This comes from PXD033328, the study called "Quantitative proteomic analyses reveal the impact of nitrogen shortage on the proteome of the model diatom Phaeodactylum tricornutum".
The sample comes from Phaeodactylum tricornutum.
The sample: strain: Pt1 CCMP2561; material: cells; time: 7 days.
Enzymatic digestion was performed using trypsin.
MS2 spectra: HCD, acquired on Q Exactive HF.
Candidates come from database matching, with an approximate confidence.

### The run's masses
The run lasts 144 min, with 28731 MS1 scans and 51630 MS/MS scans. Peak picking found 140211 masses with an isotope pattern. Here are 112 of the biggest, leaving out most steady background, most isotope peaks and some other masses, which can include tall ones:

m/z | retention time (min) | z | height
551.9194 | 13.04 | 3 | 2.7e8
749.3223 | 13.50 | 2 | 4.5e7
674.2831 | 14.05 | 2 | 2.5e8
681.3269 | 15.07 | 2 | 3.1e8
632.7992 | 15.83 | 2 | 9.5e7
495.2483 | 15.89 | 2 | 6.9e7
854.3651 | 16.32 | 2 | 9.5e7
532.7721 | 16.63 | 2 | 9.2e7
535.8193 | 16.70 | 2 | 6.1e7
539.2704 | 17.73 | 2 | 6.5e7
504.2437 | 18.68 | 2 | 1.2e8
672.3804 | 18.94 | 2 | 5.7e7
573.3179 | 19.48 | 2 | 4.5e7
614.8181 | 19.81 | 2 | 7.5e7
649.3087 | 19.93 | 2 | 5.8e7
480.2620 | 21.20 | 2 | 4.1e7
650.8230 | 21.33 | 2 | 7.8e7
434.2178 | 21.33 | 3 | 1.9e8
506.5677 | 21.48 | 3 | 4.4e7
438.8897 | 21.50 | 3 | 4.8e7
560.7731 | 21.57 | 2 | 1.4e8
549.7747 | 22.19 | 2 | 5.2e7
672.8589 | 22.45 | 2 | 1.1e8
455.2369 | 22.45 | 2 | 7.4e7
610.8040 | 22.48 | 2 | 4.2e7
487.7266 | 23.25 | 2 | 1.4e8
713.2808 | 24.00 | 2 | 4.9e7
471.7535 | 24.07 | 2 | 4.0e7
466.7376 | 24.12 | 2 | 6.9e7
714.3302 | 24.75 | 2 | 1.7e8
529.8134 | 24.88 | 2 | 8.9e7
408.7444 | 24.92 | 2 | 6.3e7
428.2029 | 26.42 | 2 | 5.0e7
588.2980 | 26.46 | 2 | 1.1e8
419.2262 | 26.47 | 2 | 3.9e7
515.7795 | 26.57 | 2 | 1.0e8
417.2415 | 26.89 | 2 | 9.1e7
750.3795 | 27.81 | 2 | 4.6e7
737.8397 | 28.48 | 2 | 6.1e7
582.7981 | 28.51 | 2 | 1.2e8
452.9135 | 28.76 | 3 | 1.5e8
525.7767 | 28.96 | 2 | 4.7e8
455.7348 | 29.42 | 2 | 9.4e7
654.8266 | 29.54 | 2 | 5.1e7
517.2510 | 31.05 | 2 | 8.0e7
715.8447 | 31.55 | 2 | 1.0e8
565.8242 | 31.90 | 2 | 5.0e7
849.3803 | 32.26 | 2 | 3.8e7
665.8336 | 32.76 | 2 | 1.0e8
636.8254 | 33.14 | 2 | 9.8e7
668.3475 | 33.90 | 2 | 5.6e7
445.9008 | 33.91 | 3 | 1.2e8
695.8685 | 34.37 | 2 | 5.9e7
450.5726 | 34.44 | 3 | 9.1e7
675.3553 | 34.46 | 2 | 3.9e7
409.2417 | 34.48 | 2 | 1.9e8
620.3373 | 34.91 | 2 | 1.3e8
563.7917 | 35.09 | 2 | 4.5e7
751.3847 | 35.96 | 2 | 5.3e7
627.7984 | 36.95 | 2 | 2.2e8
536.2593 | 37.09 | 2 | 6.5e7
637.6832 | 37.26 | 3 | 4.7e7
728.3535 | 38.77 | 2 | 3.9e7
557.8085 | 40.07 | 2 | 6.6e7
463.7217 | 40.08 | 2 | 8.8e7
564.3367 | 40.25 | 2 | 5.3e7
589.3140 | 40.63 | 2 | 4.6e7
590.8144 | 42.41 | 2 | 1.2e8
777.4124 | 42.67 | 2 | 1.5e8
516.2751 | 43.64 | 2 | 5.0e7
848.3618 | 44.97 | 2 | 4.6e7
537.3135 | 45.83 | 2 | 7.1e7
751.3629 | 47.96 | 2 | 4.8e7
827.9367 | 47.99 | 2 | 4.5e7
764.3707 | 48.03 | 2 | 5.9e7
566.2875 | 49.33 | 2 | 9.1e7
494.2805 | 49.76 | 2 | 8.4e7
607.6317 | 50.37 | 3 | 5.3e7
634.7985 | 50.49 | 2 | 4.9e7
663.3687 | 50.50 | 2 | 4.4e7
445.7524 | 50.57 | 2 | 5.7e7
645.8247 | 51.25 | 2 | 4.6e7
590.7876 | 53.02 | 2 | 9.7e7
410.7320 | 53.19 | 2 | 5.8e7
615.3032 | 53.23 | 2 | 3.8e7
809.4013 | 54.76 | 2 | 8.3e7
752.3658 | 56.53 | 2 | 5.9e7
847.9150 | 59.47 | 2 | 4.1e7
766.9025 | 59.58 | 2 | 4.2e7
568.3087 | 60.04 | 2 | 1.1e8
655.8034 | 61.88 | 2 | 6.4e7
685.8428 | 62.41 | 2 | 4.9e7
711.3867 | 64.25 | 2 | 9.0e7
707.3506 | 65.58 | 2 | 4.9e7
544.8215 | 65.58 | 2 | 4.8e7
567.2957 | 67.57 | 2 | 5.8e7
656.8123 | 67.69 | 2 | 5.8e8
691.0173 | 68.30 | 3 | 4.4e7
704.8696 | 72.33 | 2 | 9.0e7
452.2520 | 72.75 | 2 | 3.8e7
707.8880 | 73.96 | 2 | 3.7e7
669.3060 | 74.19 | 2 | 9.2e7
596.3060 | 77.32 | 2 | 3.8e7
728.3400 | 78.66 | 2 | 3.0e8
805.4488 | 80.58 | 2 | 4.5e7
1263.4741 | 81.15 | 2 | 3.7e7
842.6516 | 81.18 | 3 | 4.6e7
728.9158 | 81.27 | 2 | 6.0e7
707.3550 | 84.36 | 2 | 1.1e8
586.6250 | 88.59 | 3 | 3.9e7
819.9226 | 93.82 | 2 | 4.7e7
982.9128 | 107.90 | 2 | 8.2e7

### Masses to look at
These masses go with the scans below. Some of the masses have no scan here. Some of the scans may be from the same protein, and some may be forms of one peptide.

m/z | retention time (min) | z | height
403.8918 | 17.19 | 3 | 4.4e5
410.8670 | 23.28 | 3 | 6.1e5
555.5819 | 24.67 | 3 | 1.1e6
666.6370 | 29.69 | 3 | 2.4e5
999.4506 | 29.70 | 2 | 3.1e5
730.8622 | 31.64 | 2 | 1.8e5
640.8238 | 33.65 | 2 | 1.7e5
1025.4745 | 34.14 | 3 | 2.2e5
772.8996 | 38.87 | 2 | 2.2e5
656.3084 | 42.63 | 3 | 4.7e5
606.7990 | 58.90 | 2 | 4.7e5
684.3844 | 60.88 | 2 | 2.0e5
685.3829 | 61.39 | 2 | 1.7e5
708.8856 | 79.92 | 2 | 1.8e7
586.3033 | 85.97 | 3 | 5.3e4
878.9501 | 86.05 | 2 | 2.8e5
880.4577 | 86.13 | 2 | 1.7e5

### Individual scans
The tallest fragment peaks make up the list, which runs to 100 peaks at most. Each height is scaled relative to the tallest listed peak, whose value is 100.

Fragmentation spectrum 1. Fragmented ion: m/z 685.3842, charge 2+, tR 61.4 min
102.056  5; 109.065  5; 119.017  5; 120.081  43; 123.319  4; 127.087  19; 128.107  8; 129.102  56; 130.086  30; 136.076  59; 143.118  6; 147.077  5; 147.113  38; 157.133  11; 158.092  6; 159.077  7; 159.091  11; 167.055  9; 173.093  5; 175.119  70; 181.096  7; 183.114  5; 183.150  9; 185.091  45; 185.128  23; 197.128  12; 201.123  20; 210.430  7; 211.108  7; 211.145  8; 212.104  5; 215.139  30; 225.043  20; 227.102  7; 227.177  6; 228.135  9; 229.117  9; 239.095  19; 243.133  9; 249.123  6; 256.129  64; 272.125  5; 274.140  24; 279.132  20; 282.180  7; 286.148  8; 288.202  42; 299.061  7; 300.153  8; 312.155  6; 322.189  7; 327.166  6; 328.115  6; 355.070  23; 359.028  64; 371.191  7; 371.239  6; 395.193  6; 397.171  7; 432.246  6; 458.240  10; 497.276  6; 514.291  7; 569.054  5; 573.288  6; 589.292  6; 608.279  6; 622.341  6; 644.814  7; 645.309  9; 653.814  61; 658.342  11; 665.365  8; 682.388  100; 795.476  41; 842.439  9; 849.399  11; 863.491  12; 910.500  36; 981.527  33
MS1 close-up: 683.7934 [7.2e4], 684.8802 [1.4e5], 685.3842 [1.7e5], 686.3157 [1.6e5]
Likeliest peptide: TTAIADIPAPEIR at M+2 [very strong]
Source protein: pyruvate carboxylase (PYC2, B7GA98)
Assigned peaks: {"102.056": "immonium E", "158.092": "y1-NH3+", "175.119": "y1+", "185.091": "b2-H2O+", "256.129": "b3-H2O+", "274.140": "b3+", "282.180": "int IPA", "288.202": "y2+", "300.153": "int IAD", "371.191": "int AIAD", "395.193": "int PAPE", "497.276": "y4-NH3+", "573.288": "b6+", "665.365": "y6-NH3+", "682.388": "y6+", "795.476": "y7+", "910.500": "y8+", "981.527": "y9+"}

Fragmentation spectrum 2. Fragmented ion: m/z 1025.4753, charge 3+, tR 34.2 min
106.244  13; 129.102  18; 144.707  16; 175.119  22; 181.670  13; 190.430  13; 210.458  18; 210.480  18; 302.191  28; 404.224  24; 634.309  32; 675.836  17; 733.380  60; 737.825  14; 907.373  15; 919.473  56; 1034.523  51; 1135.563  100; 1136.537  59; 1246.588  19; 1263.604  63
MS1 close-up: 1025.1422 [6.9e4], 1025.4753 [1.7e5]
Likeliest peptide: VSTGTDSEKDTNASTDSIQTDSVVTEASAR at M+2 [strong]
Source protein: pyruvate carboxylase (PYC2, B7GA98)
Assigned peaks: {"175.119": "y1+", "404.224": "y4+", "634.309": "y6+", "733.380": "y7+", "919.473": "y9+", "1034.523": "y10+", "1135.563": "y11+", "1246.588": "y12-NH3+", "1263.604": "y12+"}

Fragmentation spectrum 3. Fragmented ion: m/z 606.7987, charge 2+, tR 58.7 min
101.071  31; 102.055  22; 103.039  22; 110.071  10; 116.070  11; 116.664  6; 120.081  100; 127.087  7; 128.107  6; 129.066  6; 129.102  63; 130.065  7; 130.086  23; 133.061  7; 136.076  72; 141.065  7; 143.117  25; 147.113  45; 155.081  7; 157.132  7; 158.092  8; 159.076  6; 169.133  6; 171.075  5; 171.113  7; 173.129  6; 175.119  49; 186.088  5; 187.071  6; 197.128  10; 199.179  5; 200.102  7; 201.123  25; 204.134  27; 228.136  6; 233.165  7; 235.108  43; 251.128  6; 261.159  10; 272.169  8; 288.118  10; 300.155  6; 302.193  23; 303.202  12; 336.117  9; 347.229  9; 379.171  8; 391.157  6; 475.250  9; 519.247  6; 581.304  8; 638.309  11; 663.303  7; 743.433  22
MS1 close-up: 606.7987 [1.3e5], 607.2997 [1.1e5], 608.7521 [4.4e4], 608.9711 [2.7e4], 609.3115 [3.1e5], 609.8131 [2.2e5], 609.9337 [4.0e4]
Likeliest peptide: DFQALYGDVGK [moderate]
Source protein: pyruvate carboxylase (PYC2, B7GA98), if the peptide is right
Assigned peaks: {"101.071": "immonium Q", "120.081": "immonium F", "129.102": "y1-H2O+", "130.086": "y1-NH3+", "136.076": "immonium Y", "147.113": "y1+", "204.134": "y2+", "235.108": "a2+", "303.202": "y3+", "336.117": "int YGD", "391.157": "b3+", "475.250": "y5+", "638.309": "y6+"}

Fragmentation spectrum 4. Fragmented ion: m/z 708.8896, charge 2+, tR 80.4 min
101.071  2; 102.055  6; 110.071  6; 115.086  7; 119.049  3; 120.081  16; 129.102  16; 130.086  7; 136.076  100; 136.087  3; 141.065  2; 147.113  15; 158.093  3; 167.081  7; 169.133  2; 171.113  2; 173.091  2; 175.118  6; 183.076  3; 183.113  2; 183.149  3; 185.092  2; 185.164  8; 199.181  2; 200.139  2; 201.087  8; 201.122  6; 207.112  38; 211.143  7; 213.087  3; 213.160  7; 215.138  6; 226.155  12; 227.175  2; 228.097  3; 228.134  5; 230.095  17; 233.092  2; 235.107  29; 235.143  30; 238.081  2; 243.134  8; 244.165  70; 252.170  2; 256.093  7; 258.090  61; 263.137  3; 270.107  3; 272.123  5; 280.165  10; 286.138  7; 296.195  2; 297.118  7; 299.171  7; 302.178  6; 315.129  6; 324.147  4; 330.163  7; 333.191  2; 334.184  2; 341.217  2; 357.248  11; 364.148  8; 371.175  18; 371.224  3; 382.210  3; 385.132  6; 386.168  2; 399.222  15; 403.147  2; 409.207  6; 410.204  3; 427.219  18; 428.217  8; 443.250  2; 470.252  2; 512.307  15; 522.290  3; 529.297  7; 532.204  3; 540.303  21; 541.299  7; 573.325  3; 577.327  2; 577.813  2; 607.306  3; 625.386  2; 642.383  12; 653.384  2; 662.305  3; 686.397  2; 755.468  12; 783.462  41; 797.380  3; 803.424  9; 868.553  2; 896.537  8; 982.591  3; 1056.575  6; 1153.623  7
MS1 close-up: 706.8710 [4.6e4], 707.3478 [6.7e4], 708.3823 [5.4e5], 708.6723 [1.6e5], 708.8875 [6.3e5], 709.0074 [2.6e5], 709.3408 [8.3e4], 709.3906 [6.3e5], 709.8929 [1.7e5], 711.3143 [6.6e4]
Likeliest peptide: YAEANIILGDIPK [very strong]
Source protein: pyruvate carboxylase (PYC2, B7GA98)
Assigned peaks: {"102.055": "immonium E", "129.102": "y1-H2O+", "130.086": "y1-NH3+", "136.076": "immonium Y", "147.113": "y1+", "207.112": "a2+", "226.155": "y2-H2O+", "235.107": "b2+", "244.165": "y2+", "272.123": "int AEA", "286.138": "int LGD", "297.118": "int EAN-H2O", "299.171": "int ANI", "315.129": "int EAN", "341.217": "int NII", "357.248": "y3+", "364.148": "b3+", "386.168": "int AEAN", "399.222": "int ILGD", "529.297": "y5+", "532.204": "b5-NH3+", "642.383": "y6+", "662.305": "b6+", "755.468": "y7+", "868.553": "y8+", "982.591": "y9+"}

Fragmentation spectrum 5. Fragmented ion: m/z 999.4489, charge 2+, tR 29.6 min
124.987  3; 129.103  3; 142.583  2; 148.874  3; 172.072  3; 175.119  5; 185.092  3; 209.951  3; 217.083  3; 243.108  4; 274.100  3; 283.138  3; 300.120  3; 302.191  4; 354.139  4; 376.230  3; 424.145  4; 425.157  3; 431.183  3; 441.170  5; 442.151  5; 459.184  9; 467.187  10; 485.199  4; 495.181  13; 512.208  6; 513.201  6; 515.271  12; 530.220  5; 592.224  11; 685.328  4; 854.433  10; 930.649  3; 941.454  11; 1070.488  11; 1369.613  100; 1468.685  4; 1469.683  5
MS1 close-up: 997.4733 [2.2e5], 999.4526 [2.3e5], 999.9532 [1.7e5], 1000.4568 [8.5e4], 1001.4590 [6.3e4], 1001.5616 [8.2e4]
Likeliest peptide: SEGNAAVPSDESPNQPGWR [very strong]
Source protein: pyruvate carboxylase (PYC2, B7GA98)
Assigned peaks: {"172.072": "int GN", "175.119": "y1+", "185.092": "int PS", "217.083": "b2+", "243.108": "int NQ", "274.100": "b3+", "283.138": "int QPG", "300.120": "int PSD", "441.170": "b5-H2O+", "442.151": "b5-NH3+", "459.184": "b5+", "512.208": "b6-H2O+", "513.201": "b6-NH3+", "515.271": "y4+", "530.220": "b6+", "854.433": "y7+", "941.454": "y8+", "1070.488": "y9+", "1369.613": "y12+", "1468.685": "y13+", "1469.683": "y13+ isotope"}

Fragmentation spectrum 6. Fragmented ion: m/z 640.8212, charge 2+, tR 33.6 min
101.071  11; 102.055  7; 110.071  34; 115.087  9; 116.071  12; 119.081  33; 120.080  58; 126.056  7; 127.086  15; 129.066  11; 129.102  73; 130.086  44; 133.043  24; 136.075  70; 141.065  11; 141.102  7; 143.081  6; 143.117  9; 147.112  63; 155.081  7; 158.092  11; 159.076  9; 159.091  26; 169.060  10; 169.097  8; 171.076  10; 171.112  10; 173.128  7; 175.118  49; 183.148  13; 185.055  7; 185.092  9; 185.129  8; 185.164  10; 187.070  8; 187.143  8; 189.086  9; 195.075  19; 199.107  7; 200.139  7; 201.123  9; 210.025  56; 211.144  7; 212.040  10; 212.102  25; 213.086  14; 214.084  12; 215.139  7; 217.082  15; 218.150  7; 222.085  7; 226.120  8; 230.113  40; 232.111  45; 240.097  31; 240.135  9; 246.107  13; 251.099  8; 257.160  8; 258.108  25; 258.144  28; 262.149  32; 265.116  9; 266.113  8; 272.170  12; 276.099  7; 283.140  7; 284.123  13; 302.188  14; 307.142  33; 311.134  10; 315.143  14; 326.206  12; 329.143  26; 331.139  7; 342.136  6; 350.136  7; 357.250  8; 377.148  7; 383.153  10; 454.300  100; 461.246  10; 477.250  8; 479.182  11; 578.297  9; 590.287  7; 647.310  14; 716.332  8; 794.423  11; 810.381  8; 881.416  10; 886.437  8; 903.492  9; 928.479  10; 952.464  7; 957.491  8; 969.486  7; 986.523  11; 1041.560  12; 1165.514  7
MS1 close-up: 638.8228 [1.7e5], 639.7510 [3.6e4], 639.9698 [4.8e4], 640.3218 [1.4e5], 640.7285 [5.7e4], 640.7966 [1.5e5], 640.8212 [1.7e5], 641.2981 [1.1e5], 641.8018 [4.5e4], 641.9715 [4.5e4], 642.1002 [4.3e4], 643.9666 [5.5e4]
Likeliest peptide: unidentified

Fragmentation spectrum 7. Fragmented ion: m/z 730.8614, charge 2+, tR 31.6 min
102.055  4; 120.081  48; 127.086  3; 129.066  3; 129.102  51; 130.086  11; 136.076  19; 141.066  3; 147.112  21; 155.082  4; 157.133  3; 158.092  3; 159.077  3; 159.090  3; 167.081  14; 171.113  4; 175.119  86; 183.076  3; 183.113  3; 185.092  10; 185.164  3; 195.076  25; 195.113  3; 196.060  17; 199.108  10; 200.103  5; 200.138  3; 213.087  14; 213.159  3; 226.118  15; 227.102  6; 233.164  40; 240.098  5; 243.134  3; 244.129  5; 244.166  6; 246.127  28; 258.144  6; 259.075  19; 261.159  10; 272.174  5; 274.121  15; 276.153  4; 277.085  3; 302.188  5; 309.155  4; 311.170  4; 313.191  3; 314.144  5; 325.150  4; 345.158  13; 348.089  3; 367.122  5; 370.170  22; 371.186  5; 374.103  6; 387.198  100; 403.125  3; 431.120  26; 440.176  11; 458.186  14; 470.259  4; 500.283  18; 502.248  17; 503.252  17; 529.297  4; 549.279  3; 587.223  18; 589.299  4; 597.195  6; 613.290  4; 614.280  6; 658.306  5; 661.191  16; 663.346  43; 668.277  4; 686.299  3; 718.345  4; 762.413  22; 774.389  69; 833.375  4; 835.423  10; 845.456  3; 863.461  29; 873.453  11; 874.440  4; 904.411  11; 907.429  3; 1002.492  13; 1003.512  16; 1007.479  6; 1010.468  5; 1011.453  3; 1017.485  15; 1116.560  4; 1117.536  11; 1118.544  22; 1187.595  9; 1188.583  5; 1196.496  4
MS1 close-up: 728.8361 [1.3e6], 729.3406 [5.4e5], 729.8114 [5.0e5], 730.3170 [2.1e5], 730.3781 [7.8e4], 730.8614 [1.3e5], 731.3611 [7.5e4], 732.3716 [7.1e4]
Likeliest peptide: C(+57.02)IAVIADEQTQGR [very strong]
Source protein: BPL/LPL catalytic domain-containing protein (PHATR_46706, B5Y3J0)
Assigned peaks: {"102.055": "immonium E", "158.092": "y1-NH3+", "175.119": "y1+", "246.127": "a2+", "274.121": "b2+", "345.158": "b3+", "589.299": "y5+", "718.345": "y6+", "833.375": "y7+", "904.411": "y8+", "1017.485": "y9+", "1116.560": "y10+", "1187.595": "y11+"}

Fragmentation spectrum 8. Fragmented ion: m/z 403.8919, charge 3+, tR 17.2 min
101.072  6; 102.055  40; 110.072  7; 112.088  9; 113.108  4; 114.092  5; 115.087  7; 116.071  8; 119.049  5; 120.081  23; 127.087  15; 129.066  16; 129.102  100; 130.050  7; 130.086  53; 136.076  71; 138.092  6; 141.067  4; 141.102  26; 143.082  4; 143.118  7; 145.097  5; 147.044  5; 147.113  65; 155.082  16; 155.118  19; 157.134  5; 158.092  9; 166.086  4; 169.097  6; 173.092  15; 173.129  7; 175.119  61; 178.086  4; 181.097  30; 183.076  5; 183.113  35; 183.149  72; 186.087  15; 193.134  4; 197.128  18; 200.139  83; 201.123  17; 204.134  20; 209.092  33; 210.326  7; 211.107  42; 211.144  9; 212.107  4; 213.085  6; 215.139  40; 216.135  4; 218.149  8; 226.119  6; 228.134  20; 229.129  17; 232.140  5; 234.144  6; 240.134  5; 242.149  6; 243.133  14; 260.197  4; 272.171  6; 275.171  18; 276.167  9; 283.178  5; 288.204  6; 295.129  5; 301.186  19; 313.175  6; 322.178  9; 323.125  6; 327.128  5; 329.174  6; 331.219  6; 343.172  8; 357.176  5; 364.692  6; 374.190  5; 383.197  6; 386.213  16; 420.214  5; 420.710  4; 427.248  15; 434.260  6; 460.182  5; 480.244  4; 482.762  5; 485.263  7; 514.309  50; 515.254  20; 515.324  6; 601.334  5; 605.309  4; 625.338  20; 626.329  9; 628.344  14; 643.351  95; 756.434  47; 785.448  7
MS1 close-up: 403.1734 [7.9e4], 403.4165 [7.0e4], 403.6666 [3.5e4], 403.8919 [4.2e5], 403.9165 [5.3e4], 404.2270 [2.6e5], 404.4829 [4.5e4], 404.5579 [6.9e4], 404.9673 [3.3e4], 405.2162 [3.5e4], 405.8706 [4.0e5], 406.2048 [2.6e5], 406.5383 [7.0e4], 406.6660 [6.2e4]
Likeliest peptide: NLEPIEGRPGK [very strong]
Source protein: pyruvate carboxylase (PYC2, B7GA98)
Assigned peaks: {"102.055": "immonium E", "112.088": "immonium R-NH3", "129.102": "y1-H2O+", "130.086": "y1-NH3+", "147.113": "y1+", "200.139": "a2+", "204.134": "y2+", "211.107": "b2-NH3+", "228.134": "b2+", "283.178": "y3-H2O+", "301.186": "y3+", "313.175": "y6-H2O++", "322.178": "y6++", "343.172": "int EGR", "357.176": "b3+", "427.248": "y8++", "482.762": "y9-H2O++", "514.309": "y5+", "625.338": "y6-H2O+", "626.329": "y6-NH3+", "643.351": "y6+", "756.434": "y7+"}

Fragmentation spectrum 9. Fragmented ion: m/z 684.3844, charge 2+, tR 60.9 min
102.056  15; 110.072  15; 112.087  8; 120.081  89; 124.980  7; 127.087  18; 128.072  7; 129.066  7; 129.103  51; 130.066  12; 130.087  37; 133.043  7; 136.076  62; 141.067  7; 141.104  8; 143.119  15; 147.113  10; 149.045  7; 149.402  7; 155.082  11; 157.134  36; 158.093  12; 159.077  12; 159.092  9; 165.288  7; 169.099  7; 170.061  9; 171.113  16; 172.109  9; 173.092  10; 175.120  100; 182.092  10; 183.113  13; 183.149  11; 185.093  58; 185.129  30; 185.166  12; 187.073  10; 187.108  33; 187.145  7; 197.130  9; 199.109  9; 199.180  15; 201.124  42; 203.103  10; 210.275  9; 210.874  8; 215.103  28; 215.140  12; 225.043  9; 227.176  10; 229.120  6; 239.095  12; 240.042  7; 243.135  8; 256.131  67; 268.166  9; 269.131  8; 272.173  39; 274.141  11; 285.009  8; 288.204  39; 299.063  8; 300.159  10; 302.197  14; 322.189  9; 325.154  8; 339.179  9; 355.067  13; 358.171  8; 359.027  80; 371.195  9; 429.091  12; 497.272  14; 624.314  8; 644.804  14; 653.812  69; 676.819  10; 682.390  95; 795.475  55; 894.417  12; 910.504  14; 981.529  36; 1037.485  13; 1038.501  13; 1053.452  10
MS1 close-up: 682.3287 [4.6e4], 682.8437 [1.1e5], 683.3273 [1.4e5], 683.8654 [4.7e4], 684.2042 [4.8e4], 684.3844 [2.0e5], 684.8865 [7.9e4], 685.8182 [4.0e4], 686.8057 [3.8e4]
Likeliest peptide: TTAIADIPAPEIR [strong]
Source protein: pyruvate carboxylase (PYC2, B7GA98)
Assigned peaks: {"102.056": "immonium E", "112.087": "immonium R-NH3", "158.093": "y1-NH3+", "175.120": "y1+", "185.093": "b2-H2O+", "203.103": "b2+", "256.131": "b3-H2O+", "274.141": "b3+", "288.204": "y2+", "300.159": "int IAD", "371.195": "int AIAD", "497.272": "y4-NH3+", "682.390": "y6+", "795.475": "y7+", "910.504": "y8+", "981.529": "y9+"}

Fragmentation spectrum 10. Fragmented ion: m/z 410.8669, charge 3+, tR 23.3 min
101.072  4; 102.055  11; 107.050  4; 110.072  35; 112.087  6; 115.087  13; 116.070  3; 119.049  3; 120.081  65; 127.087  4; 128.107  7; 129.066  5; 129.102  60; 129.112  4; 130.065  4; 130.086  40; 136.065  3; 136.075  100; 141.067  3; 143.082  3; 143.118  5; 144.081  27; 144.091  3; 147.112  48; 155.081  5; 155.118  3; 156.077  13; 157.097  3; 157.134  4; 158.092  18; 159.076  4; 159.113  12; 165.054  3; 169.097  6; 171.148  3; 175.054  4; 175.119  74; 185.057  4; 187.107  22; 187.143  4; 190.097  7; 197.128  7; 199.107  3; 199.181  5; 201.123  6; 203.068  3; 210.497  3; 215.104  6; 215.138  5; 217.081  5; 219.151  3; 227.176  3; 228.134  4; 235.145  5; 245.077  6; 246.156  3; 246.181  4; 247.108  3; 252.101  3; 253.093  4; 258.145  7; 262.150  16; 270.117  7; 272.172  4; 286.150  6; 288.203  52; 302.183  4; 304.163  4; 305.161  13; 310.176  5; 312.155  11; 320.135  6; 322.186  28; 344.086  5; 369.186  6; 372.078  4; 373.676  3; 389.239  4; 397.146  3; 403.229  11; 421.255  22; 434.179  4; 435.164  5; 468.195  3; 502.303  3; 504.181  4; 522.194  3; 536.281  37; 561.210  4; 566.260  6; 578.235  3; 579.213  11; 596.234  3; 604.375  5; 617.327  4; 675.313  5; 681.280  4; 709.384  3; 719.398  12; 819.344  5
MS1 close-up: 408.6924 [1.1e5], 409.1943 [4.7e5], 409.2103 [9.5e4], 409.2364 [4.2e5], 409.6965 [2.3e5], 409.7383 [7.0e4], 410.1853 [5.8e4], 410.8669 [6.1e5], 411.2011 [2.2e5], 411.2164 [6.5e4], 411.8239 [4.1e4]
Likeliest peptide: QAHDSGVDVFR [very strong]
Source protein: pyruvate carboxylase (PYC2, B7GA98)
Assigned peaks: {"101.072": "a1+", "110.072": "immonium H", "112.087": "immonium R-NH3", "120.081": "immonium F", "129.112": "immonium R", "158.092": "y1-NH3+", "175.119": "y1+", "305.161": "y2-NH3+", "320.135": "b3-NH3+", "322.186": "y2+", "397.146": "int HDSG", "421.255": "y3+", "434.179": "b4-H2O+", "435.164": "b4-NH3+", "522.194": "b5-NH3+", "536.281": "y4+", "578.235": "b6-H2O+", "579.213": "b6-NH3+"}

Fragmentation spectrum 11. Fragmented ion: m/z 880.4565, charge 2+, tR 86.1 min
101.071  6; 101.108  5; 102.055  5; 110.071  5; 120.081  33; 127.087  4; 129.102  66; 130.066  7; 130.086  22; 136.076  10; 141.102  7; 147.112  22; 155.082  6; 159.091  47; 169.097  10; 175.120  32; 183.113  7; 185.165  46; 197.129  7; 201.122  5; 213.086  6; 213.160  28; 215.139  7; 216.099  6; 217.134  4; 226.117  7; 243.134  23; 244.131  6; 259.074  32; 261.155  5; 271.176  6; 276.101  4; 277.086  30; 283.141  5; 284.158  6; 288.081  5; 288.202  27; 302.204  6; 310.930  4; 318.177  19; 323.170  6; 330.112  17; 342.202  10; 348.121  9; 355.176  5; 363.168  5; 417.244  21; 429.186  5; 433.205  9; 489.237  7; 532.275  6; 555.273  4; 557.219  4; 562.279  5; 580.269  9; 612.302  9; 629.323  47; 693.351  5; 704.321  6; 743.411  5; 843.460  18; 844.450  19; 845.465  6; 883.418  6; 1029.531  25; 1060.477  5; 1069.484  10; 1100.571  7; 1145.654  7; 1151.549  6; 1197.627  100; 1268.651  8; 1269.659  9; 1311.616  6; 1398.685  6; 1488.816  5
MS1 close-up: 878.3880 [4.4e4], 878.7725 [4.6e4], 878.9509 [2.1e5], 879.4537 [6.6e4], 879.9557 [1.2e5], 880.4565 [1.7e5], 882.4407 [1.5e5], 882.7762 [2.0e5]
Likeliest peptide: VIEM(+15.99)APAWTLPDELR at M+3 [very strong]
Source protein: pyruvate carboxylase (PYC2, B7GA98)
Assigned peaks: {"102.055": "immonium E", "141.102": "int AP-CO", "159.091": "immonium W", "169.097": "int AP", "175.120": "y1+", "185.165": "a2+", "197.129": "int TL-H2O", "213.086": "int PD", "213.160": "b2+", "215.139": "int TL", "243.134": "int IE", "259.074": "int EM(+15.99)-H2O", "271.176": "y2-NH3+", "277.086": "int EM(+15.99)", "288.202": "y2+", "330.112": "int EM(+15.99)A-H2O", "342.202": "b3+", "348.121": "int EM(+15.99)A", "355.176": "int PAW", "417.244": "y3+", "489.237": "b4+", "532.275": "y4+", "612.302": "y5-NH3+", "629.323": "y5+", "843.460": "y7+", "1029.531": "y8+", "1100.571": "y9+", "1197.627": "y10+", "1268.651": "y11+", "1269.659": "y11+ isotope", "1398.685": "y12-NH3+"}

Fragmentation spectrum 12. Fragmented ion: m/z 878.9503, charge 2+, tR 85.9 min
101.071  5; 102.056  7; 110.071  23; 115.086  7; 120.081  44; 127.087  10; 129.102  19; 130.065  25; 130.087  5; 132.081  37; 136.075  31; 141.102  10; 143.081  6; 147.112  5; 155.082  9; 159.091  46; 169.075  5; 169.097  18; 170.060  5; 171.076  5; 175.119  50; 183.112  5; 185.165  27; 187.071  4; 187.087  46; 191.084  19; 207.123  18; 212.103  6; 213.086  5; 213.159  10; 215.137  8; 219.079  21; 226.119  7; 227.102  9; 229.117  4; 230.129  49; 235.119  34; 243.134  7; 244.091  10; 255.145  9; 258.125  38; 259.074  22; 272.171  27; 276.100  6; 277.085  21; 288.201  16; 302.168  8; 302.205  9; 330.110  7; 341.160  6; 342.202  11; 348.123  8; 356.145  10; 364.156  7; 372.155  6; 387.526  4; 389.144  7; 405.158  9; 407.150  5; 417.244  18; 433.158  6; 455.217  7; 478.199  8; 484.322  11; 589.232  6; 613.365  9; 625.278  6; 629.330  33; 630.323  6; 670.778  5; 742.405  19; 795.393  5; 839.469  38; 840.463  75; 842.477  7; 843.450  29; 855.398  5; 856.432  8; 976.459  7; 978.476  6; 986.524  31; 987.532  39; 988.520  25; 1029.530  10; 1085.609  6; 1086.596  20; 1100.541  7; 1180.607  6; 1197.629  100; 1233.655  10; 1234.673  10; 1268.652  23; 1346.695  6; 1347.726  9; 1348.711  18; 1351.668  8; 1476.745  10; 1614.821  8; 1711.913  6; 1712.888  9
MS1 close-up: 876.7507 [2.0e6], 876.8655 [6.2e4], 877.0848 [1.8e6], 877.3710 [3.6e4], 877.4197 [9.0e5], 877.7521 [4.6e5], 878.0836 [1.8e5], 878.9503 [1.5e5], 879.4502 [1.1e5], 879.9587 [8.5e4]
Likeliest peptide: VIEM(+15.99)APAWTLPDELR [very strong]
Source protein: pyruvate carboxylase (PYC2, B7GA98)
Assigned peaks: {"102.056": "immonium E", "159.091": "immonium W", "175.119": "y1+", "185.165": "a2+", "213.159": "b2+", "288.201": "y2+", "330.110": "int EM(+15.99)A-H2O", "342.202": "b3+", "348.123": "int EM(+15.99)A", "417.244": "y3+", "629.330": "y5+", "742.405": "y6+", "843.450": "y7+", "1029.530": "y8+", "1180.607": "y10-NH3+", "1197.629": "y10+", "1268.652": "y11+"}

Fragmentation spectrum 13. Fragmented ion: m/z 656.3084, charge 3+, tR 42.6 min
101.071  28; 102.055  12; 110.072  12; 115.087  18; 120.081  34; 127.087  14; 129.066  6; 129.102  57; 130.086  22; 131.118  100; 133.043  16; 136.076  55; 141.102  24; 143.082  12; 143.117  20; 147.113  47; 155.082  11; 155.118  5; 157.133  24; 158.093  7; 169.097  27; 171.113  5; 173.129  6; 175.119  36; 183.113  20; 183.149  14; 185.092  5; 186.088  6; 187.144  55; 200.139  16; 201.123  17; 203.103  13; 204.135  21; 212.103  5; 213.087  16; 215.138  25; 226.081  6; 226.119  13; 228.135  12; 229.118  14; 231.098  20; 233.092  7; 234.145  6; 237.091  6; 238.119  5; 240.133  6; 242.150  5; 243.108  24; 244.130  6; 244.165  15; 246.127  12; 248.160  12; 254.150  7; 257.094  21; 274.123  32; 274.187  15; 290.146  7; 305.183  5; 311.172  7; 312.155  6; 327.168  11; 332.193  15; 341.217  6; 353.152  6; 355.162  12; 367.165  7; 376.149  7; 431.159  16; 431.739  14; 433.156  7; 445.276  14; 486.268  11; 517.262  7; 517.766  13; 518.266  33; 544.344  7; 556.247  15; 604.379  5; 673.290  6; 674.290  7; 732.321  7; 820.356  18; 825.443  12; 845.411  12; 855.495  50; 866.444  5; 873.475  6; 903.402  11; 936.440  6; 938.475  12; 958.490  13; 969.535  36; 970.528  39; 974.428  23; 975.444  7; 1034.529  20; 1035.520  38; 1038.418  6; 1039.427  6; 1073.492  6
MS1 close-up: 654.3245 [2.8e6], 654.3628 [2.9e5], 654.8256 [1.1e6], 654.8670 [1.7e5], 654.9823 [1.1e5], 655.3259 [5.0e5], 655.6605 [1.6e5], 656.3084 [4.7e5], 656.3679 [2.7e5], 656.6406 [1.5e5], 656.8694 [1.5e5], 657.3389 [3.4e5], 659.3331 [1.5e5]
Likeliest peptide: AATELNAGTVAM(+15.99)YTHEDR at M+1 [moderate]
Source protein: pyruvate carboxylase (PYC2, B7GA98), if the peptide is right
Assigned peaks: {"102.055": "immonium E", "110.072": "immonium H", "115.087": "a2+", "136.076": "immonium Y", "143.082": "b2+", "158.093": "y1-NH3+", "175.119": "y1+", "226.119": "b3-H2O+", "244.130": "b3+", "290.146": "y2+", "355.162": "b4-H2O+", "556.247": "y4+", "732.321": "y13-NH3++", "820.356": "y6+", "903.402": "y16-H2O++", "974.428": "y8-CH4SO+", "1038.418": "y8+", "1039.427": "y8+ isotope"}

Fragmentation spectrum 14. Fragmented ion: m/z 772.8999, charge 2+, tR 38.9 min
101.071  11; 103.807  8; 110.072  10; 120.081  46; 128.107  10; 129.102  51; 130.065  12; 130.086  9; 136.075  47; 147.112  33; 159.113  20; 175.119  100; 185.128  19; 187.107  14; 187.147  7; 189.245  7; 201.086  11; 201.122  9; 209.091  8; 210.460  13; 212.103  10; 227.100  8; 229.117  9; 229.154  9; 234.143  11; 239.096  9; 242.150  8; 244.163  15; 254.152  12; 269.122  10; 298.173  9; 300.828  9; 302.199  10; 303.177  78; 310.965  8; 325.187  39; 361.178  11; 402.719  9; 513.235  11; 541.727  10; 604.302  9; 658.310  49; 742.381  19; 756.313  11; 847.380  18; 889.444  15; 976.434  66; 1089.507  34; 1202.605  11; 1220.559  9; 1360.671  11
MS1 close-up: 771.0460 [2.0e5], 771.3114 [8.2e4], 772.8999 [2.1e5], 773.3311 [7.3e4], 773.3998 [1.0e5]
Likeliest peptide: LAGTLIENESVDQR [very strong]
Source protein: BPL/LPL catalytic domain-containing protein (PHATR_46706, B5Y3J0)
Assigned peaks: {"101.071": "immonium Q", "175.119": "y1+", "185.128": "b2+", "242.150": "b3+", "303.177": "y2+", "325.187": "b4-H2O+", "604.302": "y5+", "847.380": "y7+", "976.434": "y8+", "1089.507": "y9+", "1202.605": "y10+", "1360.671": "y12+"}

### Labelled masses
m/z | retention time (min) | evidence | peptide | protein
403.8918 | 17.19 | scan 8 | NLEPIEGRPGK | PYC2
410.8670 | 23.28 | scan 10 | QAHDSGVDVFR | PYC2
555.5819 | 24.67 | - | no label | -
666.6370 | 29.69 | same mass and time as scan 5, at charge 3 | SEGNAAVPSDESPNQPGWR | PYC2
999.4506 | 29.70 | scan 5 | SEGNAAVPSDESPNQPGWR | PYC2
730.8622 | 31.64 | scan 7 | C(+57.02)IAVIADEQTQGR | BPL/LPL catalytic domain-containing protein (B5Y3J0)
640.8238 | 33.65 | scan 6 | no label | -
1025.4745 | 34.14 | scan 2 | VSTGTDSEKDTNASTDSIQTDSVVTEASAR at M+2 | PYC2
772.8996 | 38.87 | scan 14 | LAGTLIENESVDQR | BPL/LPL catalytic domain-containing protein (B5Y3J0)
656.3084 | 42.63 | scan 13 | AATELNAGTVAM(+15.99)YTHEDR at M+1 (uncertain) | PYC2, if the peptide is right
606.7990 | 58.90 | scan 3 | DFQALYGDVGK (uncertain) | PYC2, if the peptide is right
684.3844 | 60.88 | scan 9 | TTAIADIPAPEIR | PYC2
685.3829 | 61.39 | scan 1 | TTAIADIPAPEIR at M+2 | PYC2
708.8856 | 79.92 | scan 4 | YAEANIILGDIPK | PYC2
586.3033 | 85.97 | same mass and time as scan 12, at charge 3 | VIEM(+15.99)APAWTLPDELR | PYC2
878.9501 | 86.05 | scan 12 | VIEM(+15.99)APAWTLPDELR | PYC2
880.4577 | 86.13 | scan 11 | VIEM(+15.99)APAWTLPDELR at M+3 | PYC2

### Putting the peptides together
- Scans 1, 2, 4, 5, 8, 9, 10, 11 and 12: 7 peptides of pyruvate carboxylase (PYC2, B7GA98). These scans cover residues 53-82, 333-347, 598-629, 752-762, 979-991 and 1057-1067 of its 1264 residues. Scans 3 and 13 may belong here too.
- Scans 7 and 14: 2 peptides of BPL/LPL catalytic domain-containing protein (PHATR_46706, B5Y3J0). These scans cover residues 91-103 and 187-200 of its 335 residues.